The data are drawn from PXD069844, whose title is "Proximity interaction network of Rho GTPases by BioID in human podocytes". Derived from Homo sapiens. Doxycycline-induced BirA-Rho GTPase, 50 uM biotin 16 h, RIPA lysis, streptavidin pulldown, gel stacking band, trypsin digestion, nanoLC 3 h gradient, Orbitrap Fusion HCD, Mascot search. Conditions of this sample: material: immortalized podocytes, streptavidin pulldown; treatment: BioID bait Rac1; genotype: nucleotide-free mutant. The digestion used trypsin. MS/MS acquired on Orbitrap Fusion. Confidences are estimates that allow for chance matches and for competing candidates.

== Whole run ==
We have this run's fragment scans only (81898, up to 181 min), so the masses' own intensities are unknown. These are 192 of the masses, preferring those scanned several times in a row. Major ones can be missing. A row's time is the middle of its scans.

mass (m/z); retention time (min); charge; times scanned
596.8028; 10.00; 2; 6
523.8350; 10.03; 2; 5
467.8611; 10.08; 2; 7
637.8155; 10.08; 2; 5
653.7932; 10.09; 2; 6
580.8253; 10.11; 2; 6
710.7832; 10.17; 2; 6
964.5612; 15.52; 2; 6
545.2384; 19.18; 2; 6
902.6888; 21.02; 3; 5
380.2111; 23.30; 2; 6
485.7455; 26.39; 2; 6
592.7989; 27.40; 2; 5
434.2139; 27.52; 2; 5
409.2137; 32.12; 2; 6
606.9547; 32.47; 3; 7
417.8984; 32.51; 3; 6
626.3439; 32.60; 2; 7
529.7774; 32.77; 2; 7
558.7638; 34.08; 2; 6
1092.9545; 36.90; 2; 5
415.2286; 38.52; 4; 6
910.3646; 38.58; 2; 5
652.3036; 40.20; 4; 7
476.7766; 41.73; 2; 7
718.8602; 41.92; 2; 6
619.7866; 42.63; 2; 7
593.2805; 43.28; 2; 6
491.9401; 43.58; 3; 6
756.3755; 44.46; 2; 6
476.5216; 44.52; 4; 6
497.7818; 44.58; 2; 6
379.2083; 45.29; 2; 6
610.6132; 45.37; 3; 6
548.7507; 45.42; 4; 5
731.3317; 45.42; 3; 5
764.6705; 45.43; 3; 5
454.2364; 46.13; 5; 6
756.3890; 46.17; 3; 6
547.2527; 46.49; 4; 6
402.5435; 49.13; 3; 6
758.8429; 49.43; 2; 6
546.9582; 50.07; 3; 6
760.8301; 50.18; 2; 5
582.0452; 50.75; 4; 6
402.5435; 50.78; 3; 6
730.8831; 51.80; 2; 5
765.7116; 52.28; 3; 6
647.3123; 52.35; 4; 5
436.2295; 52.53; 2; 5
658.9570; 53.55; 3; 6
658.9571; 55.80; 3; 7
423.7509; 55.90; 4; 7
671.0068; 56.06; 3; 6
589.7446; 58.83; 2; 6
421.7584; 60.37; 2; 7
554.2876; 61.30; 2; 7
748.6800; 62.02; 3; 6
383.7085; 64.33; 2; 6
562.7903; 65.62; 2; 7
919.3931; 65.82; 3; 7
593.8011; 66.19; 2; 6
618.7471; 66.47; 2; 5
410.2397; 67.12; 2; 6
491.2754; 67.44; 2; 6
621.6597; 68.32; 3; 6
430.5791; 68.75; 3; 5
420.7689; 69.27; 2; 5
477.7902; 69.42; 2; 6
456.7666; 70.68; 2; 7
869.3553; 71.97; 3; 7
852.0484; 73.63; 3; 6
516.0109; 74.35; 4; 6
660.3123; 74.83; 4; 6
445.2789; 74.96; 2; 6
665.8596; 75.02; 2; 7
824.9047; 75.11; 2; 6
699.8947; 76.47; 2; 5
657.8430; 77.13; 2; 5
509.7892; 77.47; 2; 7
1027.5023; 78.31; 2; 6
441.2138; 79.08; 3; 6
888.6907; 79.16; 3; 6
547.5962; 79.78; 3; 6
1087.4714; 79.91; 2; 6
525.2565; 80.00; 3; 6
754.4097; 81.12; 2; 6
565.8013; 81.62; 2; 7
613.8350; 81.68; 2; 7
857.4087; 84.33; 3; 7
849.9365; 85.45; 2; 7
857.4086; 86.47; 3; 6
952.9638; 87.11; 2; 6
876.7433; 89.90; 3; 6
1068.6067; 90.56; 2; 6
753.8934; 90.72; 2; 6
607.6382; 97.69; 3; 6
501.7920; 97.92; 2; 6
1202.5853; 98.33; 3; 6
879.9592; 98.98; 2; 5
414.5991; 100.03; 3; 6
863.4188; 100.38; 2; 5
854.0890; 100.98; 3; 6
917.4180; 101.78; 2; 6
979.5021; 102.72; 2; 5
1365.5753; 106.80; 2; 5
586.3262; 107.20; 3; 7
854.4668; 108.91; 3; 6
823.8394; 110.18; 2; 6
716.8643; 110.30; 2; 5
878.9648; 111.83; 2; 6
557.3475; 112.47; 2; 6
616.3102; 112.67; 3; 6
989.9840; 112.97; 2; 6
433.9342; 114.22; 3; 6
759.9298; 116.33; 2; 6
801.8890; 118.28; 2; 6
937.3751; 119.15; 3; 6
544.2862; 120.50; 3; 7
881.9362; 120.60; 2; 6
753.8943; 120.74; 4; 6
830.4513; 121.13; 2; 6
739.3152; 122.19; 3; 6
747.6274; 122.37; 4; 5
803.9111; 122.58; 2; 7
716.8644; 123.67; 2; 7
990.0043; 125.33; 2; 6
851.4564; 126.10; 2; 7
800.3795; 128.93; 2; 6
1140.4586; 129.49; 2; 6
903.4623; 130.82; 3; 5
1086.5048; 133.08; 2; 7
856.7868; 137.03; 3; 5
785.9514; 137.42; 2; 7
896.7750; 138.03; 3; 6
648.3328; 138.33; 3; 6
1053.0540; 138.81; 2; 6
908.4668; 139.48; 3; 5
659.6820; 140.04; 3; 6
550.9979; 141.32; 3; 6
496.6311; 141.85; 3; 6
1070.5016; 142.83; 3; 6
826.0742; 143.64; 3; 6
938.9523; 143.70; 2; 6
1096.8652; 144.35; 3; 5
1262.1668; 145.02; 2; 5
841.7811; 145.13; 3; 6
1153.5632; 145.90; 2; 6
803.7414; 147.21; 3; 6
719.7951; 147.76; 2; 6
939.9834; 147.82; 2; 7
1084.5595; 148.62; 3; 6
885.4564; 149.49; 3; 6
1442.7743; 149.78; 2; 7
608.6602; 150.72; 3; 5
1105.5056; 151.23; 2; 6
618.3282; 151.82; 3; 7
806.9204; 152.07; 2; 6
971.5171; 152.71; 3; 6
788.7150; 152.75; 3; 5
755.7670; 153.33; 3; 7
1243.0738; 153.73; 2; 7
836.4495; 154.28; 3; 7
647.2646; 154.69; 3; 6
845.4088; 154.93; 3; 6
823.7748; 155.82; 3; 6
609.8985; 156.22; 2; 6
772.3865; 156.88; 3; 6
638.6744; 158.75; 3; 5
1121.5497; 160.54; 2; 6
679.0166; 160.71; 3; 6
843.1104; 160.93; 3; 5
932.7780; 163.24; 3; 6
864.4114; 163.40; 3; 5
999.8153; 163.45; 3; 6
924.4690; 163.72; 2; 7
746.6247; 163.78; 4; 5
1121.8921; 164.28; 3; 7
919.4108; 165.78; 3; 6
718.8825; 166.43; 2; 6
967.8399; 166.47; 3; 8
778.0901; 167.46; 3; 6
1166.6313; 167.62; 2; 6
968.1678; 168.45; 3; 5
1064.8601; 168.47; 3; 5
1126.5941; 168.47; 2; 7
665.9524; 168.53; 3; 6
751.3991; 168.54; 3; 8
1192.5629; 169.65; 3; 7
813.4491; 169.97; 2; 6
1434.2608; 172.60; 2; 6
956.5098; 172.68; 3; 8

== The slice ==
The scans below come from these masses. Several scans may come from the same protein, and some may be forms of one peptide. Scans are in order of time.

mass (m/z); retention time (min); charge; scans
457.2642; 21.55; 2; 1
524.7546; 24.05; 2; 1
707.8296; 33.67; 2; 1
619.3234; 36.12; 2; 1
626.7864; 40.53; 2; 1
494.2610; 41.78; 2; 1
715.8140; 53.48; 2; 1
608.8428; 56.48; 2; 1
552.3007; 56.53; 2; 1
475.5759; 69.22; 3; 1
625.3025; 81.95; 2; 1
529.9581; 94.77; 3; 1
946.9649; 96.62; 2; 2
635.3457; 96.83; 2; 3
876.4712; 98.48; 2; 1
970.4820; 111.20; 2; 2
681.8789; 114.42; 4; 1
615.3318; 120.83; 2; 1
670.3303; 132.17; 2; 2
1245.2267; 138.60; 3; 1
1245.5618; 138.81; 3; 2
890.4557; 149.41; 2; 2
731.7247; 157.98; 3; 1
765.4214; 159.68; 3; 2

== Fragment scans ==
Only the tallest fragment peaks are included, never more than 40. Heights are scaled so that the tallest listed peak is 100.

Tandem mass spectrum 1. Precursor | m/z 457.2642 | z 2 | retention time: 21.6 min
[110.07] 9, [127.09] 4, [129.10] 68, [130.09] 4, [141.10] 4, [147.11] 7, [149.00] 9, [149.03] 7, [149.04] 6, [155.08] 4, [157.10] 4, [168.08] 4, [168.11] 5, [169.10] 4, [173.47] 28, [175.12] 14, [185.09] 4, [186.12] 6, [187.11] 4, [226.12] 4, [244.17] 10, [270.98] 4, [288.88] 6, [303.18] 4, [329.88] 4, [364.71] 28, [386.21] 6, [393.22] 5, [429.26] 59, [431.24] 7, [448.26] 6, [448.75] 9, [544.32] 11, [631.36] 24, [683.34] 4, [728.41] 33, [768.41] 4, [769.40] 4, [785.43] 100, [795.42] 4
Peptide call: KGPSLQQR (prob. 0.99)
Source protein: Uveal autoantigen with coiled-coil domains and ankyrin repeats (UACA, Q9BZF9)
Interpreted peaks: 175.12 y1, 303.18 y2, 431.24 y3, 544.32 y4, 631.36 y5, 728.41 y6, 364.71 y6(2+), 785.43 y7, 393.22 y7(2+), 186.12 b2, 768.41 y7-NH3, 168.11 b2-H2O, 169.10 b2-NH3, 448.26 precursor-H2O(2+), 448.75 precursor-NH3(2+), 127.09 int. GP-CO, 155.08 int. GP, 157.10 int. PS-CO, 185.09 int. PS

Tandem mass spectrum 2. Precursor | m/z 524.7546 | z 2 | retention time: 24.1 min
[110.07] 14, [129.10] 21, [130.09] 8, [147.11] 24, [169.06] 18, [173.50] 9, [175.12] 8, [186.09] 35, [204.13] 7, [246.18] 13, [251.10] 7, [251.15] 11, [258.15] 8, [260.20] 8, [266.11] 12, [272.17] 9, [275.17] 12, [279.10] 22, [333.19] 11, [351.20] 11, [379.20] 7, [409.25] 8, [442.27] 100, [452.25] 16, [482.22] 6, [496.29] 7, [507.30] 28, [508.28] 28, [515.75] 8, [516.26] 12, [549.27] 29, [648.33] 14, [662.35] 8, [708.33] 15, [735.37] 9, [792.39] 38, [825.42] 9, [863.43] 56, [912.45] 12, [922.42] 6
Peptide call: GQAGSVSESAR (prob. 0.99)
Source protein: Frizzled-6 (FZD6, O60353)
Interpreted peaks: 175.12 y1, 333.19 y3, 549.27 y5, 648.33 y6, 735.37 y7, 792.39 y8, 863.43 y9, 186.09 b2, 169.06 b2-NH3, 515.75 precursor-H2O(2+)

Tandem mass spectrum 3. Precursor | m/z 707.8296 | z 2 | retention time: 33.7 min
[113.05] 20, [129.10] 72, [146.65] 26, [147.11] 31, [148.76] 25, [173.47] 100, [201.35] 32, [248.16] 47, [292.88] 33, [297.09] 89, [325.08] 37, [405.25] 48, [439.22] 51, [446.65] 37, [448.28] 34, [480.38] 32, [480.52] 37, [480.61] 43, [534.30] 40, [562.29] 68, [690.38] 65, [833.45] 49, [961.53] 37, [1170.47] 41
Peptide call: C[+58.0055]YEKEQQTVTK (prob. 0.99)
Source protein: Uveal autoantigen with coiled-coil domains and ankyrin repeats (UACA, Q9BZF9)
Interpreted peaks: 147.11 y1, 248.16 y2, 448.28 y4, 833.45 y7, 961.53 y8, 325.08 b2, 129.10 y1-H2O, 297.09 a2

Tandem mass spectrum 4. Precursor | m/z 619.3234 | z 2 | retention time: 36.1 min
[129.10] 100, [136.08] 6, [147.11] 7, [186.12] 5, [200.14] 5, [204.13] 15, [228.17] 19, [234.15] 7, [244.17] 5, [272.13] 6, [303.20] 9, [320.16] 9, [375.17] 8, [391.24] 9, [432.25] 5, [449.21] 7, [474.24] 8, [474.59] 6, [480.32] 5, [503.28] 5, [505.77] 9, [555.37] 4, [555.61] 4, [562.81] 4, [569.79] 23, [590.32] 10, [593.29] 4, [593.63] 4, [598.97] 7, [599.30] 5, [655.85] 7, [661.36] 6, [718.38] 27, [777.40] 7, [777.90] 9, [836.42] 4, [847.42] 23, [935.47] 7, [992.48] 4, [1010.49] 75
Peptide call: VKYEGASAEVGK (prob. 0.99)
Source protein: Uveal autoantigen with coiled-coil domains and ankyrin repeats (UACA, Q9BZF9)
Interpreted peaks: 147.11 y1, 204.13 y2, 303.20 y3, 432.25 y4, 503.28 y5, 590.32 y6, 661.36 y7, 718.38 y8, 847.42 y9, 1010.49 y10, 569.79 y11(2+), 228.17 b2, 391.24 b3, 935.47 b9, 129.10 y1-H2O, 186.12 y2-H2O, 992.48 y10-H2O, 136.08 imm. Y

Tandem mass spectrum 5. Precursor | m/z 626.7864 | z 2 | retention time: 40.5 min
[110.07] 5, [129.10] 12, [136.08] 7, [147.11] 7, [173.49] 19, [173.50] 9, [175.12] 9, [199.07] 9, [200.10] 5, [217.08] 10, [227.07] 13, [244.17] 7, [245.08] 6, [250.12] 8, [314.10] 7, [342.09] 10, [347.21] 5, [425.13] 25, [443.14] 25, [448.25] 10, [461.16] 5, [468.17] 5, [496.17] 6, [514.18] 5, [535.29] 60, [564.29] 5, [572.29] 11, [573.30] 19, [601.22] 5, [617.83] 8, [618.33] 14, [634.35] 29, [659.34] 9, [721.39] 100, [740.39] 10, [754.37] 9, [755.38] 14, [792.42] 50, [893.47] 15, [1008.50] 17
Peptide call: EDDTASVSTATR (prob. 0.99)
Source protein: Kin of IRRE-like protein 1 (KIRREL1, Q96J84)
Interpreted peaks: 175.12 y1, 347.21 y3, 448.25 y4, 535.29 y5, 634.35 y6, 721.39 y7, 792.42 y8, 893.47 y9, 1008.50 y10, 245.08 b2, 461.16 b4, 227.07 b2-H2O, 342.09 b3-H2O, 443.14 b4-H2O, 514.18 b5-H2O, 217.08 a2

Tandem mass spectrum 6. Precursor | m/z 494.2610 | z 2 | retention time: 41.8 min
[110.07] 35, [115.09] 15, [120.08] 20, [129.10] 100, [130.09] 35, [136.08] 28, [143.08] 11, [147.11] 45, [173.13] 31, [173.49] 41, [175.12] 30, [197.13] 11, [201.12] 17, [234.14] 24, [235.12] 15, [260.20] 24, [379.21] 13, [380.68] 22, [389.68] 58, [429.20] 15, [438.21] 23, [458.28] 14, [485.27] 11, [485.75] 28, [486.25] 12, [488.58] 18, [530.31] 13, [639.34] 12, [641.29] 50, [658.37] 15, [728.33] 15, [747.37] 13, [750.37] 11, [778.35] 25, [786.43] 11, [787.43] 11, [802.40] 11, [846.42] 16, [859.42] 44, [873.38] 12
Peptide call: KGYSYELK (prob. 0.99)
Source protein: Guanine nucleotide exchange factor VAV2 (VAV2, P52735)
Interpreted peaks: 147.11 y1, 260.20 y2, 639.34 y5, 802.40 y6, 859.42 y7, 728.33 b6, 129.10 y1-H2O, 130.09 y1-NH3, 485.27 precursor-H2O(2+), 485.75 precursor-NH3(2+), 136.08 imm. Y

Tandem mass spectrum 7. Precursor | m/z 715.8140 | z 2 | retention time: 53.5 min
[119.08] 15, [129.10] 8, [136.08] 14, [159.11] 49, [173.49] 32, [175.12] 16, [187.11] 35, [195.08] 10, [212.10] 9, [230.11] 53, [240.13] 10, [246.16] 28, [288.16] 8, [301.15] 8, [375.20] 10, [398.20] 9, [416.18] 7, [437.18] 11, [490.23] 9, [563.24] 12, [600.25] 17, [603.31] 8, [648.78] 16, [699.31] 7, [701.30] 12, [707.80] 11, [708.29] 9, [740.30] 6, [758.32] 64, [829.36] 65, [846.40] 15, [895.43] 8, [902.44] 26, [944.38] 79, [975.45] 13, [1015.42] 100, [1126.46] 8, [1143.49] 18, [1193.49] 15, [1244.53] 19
Peptide call: SVTQADAGTYTC[+58.0055]R (prob. 0.99)
Source protein: Kin of IRRE-like protein 1 (KIRREL1, Q96J84)
Interpreted peaks: 175.12 y1, 437.18 y3, 600.25 y4, 701.30 y5, 758.32 y6, 829.36 y7, 944.38 y8, 1015.42 y9, 1143.49 y10, 1244.53 y11, 187.11 b2, 288.16 b3, 740.30 y6-H2O, 1126.46 y10-NH3, 563.24 y10-H2O(2+), 398.20 b4-H2O, 159.11 a2, 212.10 int. TQ-H2O, 230.11 int. TQ, 301.15 int. TQA, 136.08 imm. Y

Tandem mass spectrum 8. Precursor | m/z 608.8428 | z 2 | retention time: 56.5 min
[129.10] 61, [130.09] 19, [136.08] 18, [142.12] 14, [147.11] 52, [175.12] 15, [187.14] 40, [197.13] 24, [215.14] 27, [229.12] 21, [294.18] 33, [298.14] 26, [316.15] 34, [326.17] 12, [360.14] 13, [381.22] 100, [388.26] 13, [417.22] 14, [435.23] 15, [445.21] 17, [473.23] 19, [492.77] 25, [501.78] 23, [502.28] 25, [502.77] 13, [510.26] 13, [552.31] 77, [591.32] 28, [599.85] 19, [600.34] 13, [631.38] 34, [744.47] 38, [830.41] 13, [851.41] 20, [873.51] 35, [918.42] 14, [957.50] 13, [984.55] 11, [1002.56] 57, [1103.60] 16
Peptide call: LTEELKDQLK (prob. 0.99)
Source protein: Uveal autoantigen with coiled-coil domains and ankyrin repeats (UACA, Q9BZF9)
Interpreted peaks: 147.11 y1, 388.26 y3, 631.38 y5, 744.47 y6, 873.51 y7, 1002.56 y8, 501.78 y8(2+), 1103.60 y9, 552.31 y9(2+), 215.14 b2, 473.23 b4, 957.50 b8, 129.10 y1-H2O, 130.09 y1-NH3, 984.55 y8-H2O, 492.77 y8-H2O(2+), 197.13 b2-H2O, 187.14 a2, 599.85 precursor-H2O(2+), 600.34 precursor-NH3(2+), 360.14 int. TEE

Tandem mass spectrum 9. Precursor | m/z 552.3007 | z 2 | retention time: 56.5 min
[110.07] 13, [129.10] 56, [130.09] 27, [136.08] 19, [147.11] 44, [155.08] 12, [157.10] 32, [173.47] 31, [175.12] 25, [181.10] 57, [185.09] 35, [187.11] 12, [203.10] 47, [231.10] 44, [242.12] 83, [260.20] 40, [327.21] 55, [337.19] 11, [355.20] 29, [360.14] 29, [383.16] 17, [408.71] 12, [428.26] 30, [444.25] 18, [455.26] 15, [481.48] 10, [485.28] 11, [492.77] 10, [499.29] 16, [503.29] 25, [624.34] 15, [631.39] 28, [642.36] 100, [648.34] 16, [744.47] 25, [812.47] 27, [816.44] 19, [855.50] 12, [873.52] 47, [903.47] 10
Against scan 8, this peptide measures about 113.08 Da lighter. Recurring here: scan 8's y1, y5, y6 and y7. Moved by the same mass: that scan's b4 to 360.14 (b3 here).
Peptide call: TEELKDQLK (prob. 0.99)
Source protein: Uveal autoantigen with coiled-coil domains and ankyrin repeats (UACA, Q9BZF9)
Interpreted peaks: 147.11 y1, 260.20 y2, 503.29 y4, 631.39 y5, 744.47 y6, 873.52 y7, 231.10 b2, 360.14 b3, 129.10 y1-H2O, 130.09 y1-NH3, 485.28 y4-H2O, 855.50 y7-H2O, 428.26 y7-H2O(2+), 492.77 y8-H2O(2+), 203.10 a2

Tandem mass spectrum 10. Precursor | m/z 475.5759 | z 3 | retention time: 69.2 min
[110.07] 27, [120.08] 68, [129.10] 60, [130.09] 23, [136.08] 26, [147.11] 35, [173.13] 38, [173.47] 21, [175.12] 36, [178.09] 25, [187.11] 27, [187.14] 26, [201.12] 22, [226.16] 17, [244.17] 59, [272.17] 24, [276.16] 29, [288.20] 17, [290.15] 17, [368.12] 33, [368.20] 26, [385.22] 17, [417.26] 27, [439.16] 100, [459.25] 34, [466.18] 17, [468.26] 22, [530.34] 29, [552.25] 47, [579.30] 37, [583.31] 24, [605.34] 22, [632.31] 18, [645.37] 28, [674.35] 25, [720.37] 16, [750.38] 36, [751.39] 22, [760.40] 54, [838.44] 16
Peptide call: [+27.9949]-SHDAIIDDLNRK (prob. 0.90)
Source protein: Uveal autoantigen with coiled-coil domains and ankyrin repeats (UACA, Q9BZF9)
Interpreted peaks: 147.11 y1, 417.26 y3, 530.34 y4, 645.37 y5, 760.40 y6, 368.12 b3, 439.16 b4, 552.25 b5, 129.10 y1-H2O, 130.09 y1-NH3, 110.07 imm. H

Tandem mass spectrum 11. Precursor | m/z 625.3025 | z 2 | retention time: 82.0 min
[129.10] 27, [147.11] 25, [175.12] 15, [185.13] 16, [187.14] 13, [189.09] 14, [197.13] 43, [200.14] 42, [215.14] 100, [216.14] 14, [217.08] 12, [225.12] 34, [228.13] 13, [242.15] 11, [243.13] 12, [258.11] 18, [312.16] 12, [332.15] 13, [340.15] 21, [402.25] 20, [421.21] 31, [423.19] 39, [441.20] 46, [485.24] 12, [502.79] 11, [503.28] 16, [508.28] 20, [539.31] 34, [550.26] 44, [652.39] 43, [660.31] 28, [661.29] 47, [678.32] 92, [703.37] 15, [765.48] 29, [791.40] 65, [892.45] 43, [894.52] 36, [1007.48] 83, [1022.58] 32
Peptide call: ELDTIQEC[+58.0055]IK (prob. 0.99)
Source protein: Uveal autoantigen with coiled-coil domains and ankyrin repeats (UACA, Q9BZF9)
Interpreted peaks: 147.11 y1, 421.21 y3, 550.26 y4, 678.32 y5, 791.40 y6, 892.45 y7, 1007.48 y8, 243.13 b2, 129.10 y1-H2O, 660.31 y5-H2O, 661.29 y5-NH3, 225.12 b2-H2O, 340.15 b3-H2O, 441.20 b4-H2O, 215.14 a2, 189.09 int. DT-CO, 217.08 int. DT, 242.15 int. IQ, 258.11 int. QE
Further peaks fit a co-eluting peptide: NLQEILHGAVR (2+), giving 175.12 y1, 228.13 b2, 402.25 y4, 485.24 b4, 539.31 y5, 652.39 y6, 765.48 y7, 894.52 y8, 1022.58 y9

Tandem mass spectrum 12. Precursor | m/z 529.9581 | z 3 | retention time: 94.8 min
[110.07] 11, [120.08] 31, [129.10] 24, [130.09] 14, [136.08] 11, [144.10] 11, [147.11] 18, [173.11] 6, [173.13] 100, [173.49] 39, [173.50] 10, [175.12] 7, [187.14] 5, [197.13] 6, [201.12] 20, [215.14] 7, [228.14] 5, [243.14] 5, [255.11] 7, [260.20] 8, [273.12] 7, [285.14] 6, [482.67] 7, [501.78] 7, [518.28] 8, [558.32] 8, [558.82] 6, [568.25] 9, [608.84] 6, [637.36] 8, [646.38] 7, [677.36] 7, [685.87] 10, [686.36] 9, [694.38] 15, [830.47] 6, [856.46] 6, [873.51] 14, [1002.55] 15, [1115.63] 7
Peptide call: SLNGTIENLKEELK (prob. 0.99)
Source protein: Uveal autoantigen with coiled-coil domains and ankyrin repeats (UACA, Q9BZF9)
Interpreted peaks: 147.11 y1, 260.20 y2, 518.28 y4, 646.38 y5, 873.51 y7, 1002.55 y8, 501.78 y8(2+), 1115.63 y9, 558.32 y9(2+), 608.84 y10(2+), 637.36 y11(2+), 694.38 y12(2+), 201.12 b2, 129.10 y1-H2O, 130.09 y1-NH3, 685.87 y12-NH3(2+), 173.13 a2, 187.14 int. TI-CO, 197.13 int. TI-H2O, 215.14 int. TI, 228.14 int. LN, 243.14 int. IE, 255.11 int. NGT-H2O, 273.12 int. NGT

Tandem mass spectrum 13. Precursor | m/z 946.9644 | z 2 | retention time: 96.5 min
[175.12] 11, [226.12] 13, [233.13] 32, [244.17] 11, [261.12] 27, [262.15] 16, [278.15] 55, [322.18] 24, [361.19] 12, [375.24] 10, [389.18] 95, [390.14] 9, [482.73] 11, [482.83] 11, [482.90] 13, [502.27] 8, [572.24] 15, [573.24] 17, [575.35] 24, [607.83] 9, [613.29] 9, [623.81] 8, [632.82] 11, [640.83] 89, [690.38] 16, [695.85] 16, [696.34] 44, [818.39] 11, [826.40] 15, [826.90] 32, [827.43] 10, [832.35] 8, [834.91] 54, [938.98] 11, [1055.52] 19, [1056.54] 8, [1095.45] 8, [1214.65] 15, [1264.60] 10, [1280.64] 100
Peptide call: [-17.0265]-QIPYQPQNNHDSLLSR (prob. 0.99)
Source protein: Tubby-related protein 3 (TULP3, O75386)
Interpreted peaks: 175.12 y1, 262.15 y2, 375.24 y3, 575.35 y5, 690.38 y6, 827.43 y7, 1055.52 y9, 1280.64 y11, 640.83 y11(2+), 834.91 y14(2+), 322.18 b3, 613.29 b5, 695.85 y12-H2O(2+), 696.34 y12-NH3(2+), 826.40 y14-NH3(2+), 226.12 int. QP, 233.13 int. PY-CO, 261.12 int. PY, 389.18 int. PYQ, 502.27 int. IPYQ

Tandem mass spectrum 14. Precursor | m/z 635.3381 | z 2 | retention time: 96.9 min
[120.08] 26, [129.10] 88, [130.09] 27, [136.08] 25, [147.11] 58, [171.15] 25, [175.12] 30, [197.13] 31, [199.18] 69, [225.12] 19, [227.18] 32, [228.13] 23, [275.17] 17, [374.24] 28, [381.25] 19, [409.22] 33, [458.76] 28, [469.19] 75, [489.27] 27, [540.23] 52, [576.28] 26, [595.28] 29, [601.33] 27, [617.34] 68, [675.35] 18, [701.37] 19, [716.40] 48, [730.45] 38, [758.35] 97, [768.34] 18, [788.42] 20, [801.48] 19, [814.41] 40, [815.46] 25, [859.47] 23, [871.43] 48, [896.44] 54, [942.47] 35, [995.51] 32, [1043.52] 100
Peptide call: [-17.0265]-QLEDALKDVQK (prob. 0.99)
Source protein: Uveal autoantigen with coiled-coil domains and ankyrin repeats (UACA, Q9BZF9)
Interpreted peaks: 147.11 y1, 275.17 y2, 374.24 y3, 489.27 y4, 730.45 y6, 801.48 y7, 458.76 y8(2+), 225.12 b2, 469.19 b4, 540.23 b5, 896.44 b8, 995.51 b9, 129.10 y1-H2O, 130.09 y1-NH3, 197.13 a2
Further peaks fit a co-eluting peptide: LITAIYADYAR (2+), giving 175.12 y1, 227.18 b2, 409.22 y3, 595.28 y5, 758.35 y6, 871.43 y7, 942.47 y8, 1043.52 y9

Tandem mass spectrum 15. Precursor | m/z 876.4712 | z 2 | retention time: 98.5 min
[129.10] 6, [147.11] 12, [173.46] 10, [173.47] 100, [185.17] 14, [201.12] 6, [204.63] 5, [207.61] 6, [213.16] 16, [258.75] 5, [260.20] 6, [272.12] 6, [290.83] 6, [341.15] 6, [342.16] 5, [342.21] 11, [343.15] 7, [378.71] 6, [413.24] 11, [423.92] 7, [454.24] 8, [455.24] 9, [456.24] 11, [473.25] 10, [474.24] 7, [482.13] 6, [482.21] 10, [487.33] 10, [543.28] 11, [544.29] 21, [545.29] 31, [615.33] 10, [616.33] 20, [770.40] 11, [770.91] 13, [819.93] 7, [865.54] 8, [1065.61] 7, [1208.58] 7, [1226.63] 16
Peptide call: LVEALC[+58.0055]AEHQINLIK (prob. 0.99)
Source protein: Small ribosomal subunit protein eS12 (RPS12, P25398)
Interpreted peaks: 147.11 y1, 260.20 y2, 487.33 y4, 865.54 y7, 1065.61 y9, 1226.63 y10, 770.40 y13(2+), 819.93 y14(2+), 213.16 b2, 342.21 b3, 413.24 b4, 129.10 y1-H2O, 185.17 a2

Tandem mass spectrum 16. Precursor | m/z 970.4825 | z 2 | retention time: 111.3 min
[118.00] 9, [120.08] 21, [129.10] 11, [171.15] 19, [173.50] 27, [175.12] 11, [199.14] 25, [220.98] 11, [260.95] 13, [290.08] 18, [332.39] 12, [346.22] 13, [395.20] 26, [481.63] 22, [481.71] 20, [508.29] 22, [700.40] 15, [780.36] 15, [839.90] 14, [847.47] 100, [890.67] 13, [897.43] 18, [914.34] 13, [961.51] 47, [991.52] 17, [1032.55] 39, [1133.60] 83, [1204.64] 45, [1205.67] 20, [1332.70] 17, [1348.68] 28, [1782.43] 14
Peptide call: VVFTC[+58.0055]QATANPEILGYR (prob. 0.99)
Source protein: Kin of IRRE-like protein 1 (KIRREL1, Q96J84)
Interpreted peaks: 175.12 y1, 395.20 y3, 508.29 y4, 847.47 y7, 961.51 y8, 1032.55 y9, 1133.60 y10, 1204.64 y11, 1332.70 y12, 199.14 b2, 346.22 b3, 171.15 a2, 290.08 int. C[+58.0055]Q, 120.08 imm. F

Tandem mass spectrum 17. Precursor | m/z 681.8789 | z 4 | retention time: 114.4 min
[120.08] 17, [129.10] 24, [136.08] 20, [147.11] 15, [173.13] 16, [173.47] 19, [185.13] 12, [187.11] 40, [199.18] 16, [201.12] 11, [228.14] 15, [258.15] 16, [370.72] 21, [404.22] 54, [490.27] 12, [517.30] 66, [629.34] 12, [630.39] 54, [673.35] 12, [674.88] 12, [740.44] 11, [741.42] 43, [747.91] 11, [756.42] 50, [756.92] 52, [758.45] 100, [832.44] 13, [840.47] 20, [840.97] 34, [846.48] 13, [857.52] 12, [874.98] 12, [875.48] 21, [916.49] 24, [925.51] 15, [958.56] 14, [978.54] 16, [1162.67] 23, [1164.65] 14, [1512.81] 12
Peptide call: LIAHAGSLTNLAK[+58.0055]YPASTVQILGAEK (prob. 0.40)
Source protein: Nucleolar protein 56 (NOP56, O00567), if the peptide is right
Interpreted peaks: 147.11 y1, 404.22 y4, 517.30 y5, 630.39 y6, 758.45 y7, 857.52 y8, 958.56 y9, 978.54 b10, 1162.67 b12, 674.88 b13(2+), 756.42 b14(2+), 840.47 b16(2+), 129.10 y1-H2O, 258.15 y2-H2O, 740.44 y7-H2O, 741.42 y7-NH3, 370.72 y7-H2O(2+), 747.91 b14-NH3(2+), 874.98 b17-H2O(2+), 925.51 b18-H2O(2+), 199.18 a2, 173.13 int. SL-CO, 185.13 int. IA, 201.12 int. SL, 228.14 int. NL, 136.08 imm. Y, 756.92 b14(2+) 13C, 840.97 b16(2+) 13C, 875.48 b17-H2O(2+) 13C

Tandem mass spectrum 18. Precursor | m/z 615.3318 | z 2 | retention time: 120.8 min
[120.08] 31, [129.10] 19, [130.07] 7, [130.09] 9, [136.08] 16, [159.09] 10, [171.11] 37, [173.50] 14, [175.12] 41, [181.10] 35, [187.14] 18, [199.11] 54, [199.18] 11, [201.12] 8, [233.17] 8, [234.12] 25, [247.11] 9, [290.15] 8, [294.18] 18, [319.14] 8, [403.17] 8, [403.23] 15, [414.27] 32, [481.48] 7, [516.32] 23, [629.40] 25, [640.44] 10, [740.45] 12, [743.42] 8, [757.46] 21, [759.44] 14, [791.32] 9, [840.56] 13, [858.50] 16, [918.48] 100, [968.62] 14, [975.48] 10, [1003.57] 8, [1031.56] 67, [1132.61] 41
Peptide call: PTIC[+58.0055]QLLIDR (prob. 0.99)
Source protein: Uveal autoantigen with coiled-coil domains and ankyrin repeats (UACA, Q9BZF9)
Interpreted peaks: 175.12 y1, 290.15 y2, 403.23 y3, 516.32 y4, 629.40 y5, 757.46 y6, 918.48 y7, 1031.56 y8, 1132.61 y9, 199.11 b2, 181.10 b2-H2O, 294.18 b3-H2O, 171.11 a2

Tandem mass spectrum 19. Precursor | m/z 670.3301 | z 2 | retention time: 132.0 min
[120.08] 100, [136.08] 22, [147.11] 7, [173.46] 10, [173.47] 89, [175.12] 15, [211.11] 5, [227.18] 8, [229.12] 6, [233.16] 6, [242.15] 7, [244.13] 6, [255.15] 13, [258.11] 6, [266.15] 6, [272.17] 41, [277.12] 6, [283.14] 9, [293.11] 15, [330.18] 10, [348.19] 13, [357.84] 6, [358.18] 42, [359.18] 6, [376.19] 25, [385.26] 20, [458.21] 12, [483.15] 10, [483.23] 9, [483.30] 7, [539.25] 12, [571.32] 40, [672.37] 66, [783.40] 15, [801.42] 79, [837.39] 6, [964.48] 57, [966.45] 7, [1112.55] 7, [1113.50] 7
Peptide call: [+27.9949]-LSFYETGEIPR (prob. 0.85)
Source protein: Nucleolar protein 56 (NOP56, O00567)
Interpreted peaks: 175.12 y1, 272.17 y2, 385.26 y3, 571.32 y5, 672.37 y6, 801.42 y7, 964.48 y8, 229.12 b2, 376.19 b3, 539.25 b4, 255.15 y2-NH3, 783.40 y7-H2O, 211.11 b2-H2O, 358.18 b3-H2O, 348.19 a3, 293.11 int. YE, 120.08 imm. F, 136.08 imm. Y

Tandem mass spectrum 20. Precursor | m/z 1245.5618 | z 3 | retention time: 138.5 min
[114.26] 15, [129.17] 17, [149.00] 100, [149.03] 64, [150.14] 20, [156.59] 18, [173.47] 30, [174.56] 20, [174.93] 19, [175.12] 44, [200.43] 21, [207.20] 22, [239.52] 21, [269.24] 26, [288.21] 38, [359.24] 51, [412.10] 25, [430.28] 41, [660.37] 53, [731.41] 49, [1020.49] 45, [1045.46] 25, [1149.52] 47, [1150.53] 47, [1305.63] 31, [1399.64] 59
Peptide call: VVGSADAGQYNLEITDAELSDDASYEC[+58.0055]QATEAALR at M+1 (prob. 0.90)
Source protein: Kin of IRRE-like protein 1 (KIRREL1, Q96J84)
Interpreted peaks: 175.12 y1, 288.21 y2, 359.24 y3, 430.28 y4, 660.37 y6, 731.41 y7, 1020.49 y9, 1149.52 y10, 1399.64 y12, 1045.46 b11-NH3, 1150.53 y10 13C

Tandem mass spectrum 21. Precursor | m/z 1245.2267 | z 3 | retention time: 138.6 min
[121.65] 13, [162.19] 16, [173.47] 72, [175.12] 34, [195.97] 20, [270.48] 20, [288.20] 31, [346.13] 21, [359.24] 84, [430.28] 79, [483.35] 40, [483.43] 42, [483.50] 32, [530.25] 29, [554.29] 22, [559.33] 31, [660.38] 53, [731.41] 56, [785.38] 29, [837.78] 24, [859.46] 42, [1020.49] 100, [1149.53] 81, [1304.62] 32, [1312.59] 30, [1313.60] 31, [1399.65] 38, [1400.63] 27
Peptide call: VVGSADAGQYNLEITDAELSDDASYEC[+58.0055]QATEAALR (prob. 0.90)
Source protein: Kin of IRRE-like protein 1 (KIRREL1, Q96J84)
Interpreted peaks: 175.12 y1, 288.20 y2, 359.24 y3, 430.28 y4, 559.33 y5, 660.38 y6, 731.41 y7, 859.46 y8, 1020.49 y9, 1149.53 y10, 1312.59 y11, 785.38 b9, 1304.62 b13, 1313.60 y11 13C

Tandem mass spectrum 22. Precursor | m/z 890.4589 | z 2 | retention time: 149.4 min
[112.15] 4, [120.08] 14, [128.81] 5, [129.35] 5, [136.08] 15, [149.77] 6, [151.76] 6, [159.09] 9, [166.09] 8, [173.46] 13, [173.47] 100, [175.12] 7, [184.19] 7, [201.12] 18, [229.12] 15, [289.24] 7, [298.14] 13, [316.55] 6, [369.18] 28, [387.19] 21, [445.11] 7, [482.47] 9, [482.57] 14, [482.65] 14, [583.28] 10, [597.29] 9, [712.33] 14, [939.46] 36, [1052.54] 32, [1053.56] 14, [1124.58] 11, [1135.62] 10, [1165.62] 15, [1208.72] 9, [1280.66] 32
Peptide call: DISAIDLINIESFSSR (prob. 0.99)
Source protein: Nucleolar protein 56 (NOP56, O00567)
Interpreted peaks: 175.12 y1, 583.28 y5, 712.33 y6, 939.46 y8, 1052.54 y9, 1165.62 y10, 1280.66 y11, 229.12 b2, 387.19 b4, 298.14 b3-H2O, 369.18 b4-H2O, 597.29 b6-H2O, 201.12 a2, 120.08 imm. F

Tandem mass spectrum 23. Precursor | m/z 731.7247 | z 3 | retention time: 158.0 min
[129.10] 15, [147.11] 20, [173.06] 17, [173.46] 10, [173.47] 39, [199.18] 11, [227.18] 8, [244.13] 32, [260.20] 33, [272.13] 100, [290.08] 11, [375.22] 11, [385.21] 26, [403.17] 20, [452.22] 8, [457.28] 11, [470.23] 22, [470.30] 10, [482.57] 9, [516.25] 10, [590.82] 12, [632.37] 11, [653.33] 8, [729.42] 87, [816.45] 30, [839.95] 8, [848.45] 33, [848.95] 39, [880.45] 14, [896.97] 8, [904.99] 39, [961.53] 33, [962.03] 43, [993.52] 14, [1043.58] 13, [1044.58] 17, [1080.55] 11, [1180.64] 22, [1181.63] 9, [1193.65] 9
Peptide call: DGVLLC[+58.0055]QLLHNLSPGSIDLK (prob. 0.99)
Source protein: Guanine nucleotide exchange factor VAV2 (VAV2, P52735)
Interpreted peaks: 147.11 y1, 260.20 y2, 375.22 y3, 632.37 y6, 729.42 y7, 816.45 y8, 1043.58 y10, 1180.64 y11, 590.82 y11(2+), 848.45 y15(2+), 904.99 y16(2+), 961.53 y17(2+), 173.06 b2, 272.13 b3, 385.21 b4, 129.10 y1-H2O, 470.30 y4-H2O, 244.13 a3, 199.18 int. LL-CO, 227.18 int. LL, 290.08 int. C[+58.0055]Q, 403.17 int. LC[+58.0055]Q, 470.23 int. PGSID, 516.25 int. LLC[+58.0055]Q, 848.95 y15(2+) 13C, 962.03 y17(2+) 13C, 1044.58 y10 13C

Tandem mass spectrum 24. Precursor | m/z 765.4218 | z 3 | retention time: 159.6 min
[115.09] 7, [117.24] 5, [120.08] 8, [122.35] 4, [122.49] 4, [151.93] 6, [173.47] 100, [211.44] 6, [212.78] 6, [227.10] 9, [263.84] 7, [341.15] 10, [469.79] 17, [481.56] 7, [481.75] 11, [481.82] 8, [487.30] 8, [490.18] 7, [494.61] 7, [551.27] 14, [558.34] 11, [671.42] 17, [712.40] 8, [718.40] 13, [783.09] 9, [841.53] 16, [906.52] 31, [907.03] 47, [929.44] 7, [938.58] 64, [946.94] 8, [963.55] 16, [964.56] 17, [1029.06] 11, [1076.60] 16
Peptide call: AAPENPGGVLSVELPGLLAQLAR, carrying a sodium ion in place of a proton (+21.982 Da) at an undetermined site (prob. 0.40)
Source protein: a variant or close relative of Extended synaptotagmin-2 (ESYT2, A0FGR8), if the peptide is right
Interpreted peaks: 487.30 y4, 558.34 y5, 671.42 y6, 841.53 y8, 938.58 y9, 469.79 y9(2+), 906.52 y18(2+), 963.55 y19(2+), 1076.60 y21(2+), 115.09 a2, 341.15 int. PEN, 907.03 y18(2+) 13C

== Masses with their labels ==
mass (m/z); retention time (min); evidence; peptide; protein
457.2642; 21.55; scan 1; KGPSLQQR; UACA
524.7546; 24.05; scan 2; GQAGSVSESAR; FZD6
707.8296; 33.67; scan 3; C[+58.0055]YEKEQQTVTK; UACA
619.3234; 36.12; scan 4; VKYEGASAEVGK; UACA
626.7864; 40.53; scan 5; EDDTASVSTATR; KIRREL1
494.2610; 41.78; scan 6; KGYSYELK; VAV2
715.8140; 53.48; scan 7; SVTQADAGTYTC[+58.0055]R; KIRREL1
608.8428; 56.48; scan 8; LTEELKDQLK; UACA
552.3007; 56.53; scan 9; TEELKDQLK; UACA
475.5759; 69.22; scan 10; [+27.9949]-SHDAIIDDLNRK; UACA
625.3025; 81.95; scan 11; ELDTIQEC[+58.0055]IK; UACA
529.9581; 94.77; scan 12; SLNGTIENLKEELK; UACA
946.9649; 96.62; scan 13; [-17.0265]-QIPYQPQNNHDSLLSR; TULP3
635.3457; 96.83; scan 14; [-17.0265]-QLEDALKDVQK; UACA
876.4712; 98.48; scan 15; LVEALC[+58.0055]AEHQINLIK; RPS12
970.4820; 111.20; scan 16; VVFTC[+58.0055]QATANPEILGYR; KIRREL1
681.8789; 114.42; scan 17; LIAHAGSLTNLAK[+58.0055]YPASTVQILGAEK (only a guess); NOP56, if the peptide is right
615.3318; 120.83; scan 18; PTIC[+58.0055]QLLIDR; UACA
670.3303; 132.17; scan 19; [+27.9949]-LSFYETGEIPR; NOP56
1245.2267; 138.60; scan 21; VVGSADAGQYNLEITDAELSDDASYEC[+58.0055]QATEAALR; KIRREL1
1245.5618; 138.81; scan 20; VVGSADAGQYNLEITDAELSDDASYEC[+58.0055]QATEAALR at M+1; KIRREL1
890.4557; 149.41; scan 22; DISAIDLINIESFSSR; NOP56
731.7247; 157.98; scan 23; DGVLLC[+58.0055]QLLHNLSPGSIDLK; VAV2
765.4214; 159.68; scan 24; AAPENPGGVLSVELPGLLAQLAR + a sodium ion in place of a proton (+21.982 Da) (site open) (only a guess); a variant or close relative of ESYT2, if the peptide is right

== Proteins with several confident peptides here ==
- Scans 1, 3, 4, 8, 9, 10, 11, 12, 14 and 18: 10 peptides of Uveal autoantigen with coiled-coil domains and ankyrin repeats (UACA, Q9BZF9). These scans cover residues 180-189, 268-275, 494-504, 538-547, 551-562, 756-767, 973-982, 1123-1136 and 1141-1151 of its 1416 residues.
- Scans 5, 7, 16, 20 and 21: 4 peptides of Kin of IRRE-like protein 1 (KIRREL1, Q96J84). These scans cover residues 74-108, 240-256, 360-372 and 555-566 of its 757 residues.
- Scans 6 and 23: 2 peptides of Guanine nucleotide exchange factor VAV2 (VAV2, P52735). These scans cover residues 39-58 and 440-447 of its 878 residues.
- Scans 19 and 22: 2 peptides of Nucleolar protein 56 (NOP56, O00567). These scans cover residues 255-270 and 405-415 of its 594 residues. Scan 17 may belong here too.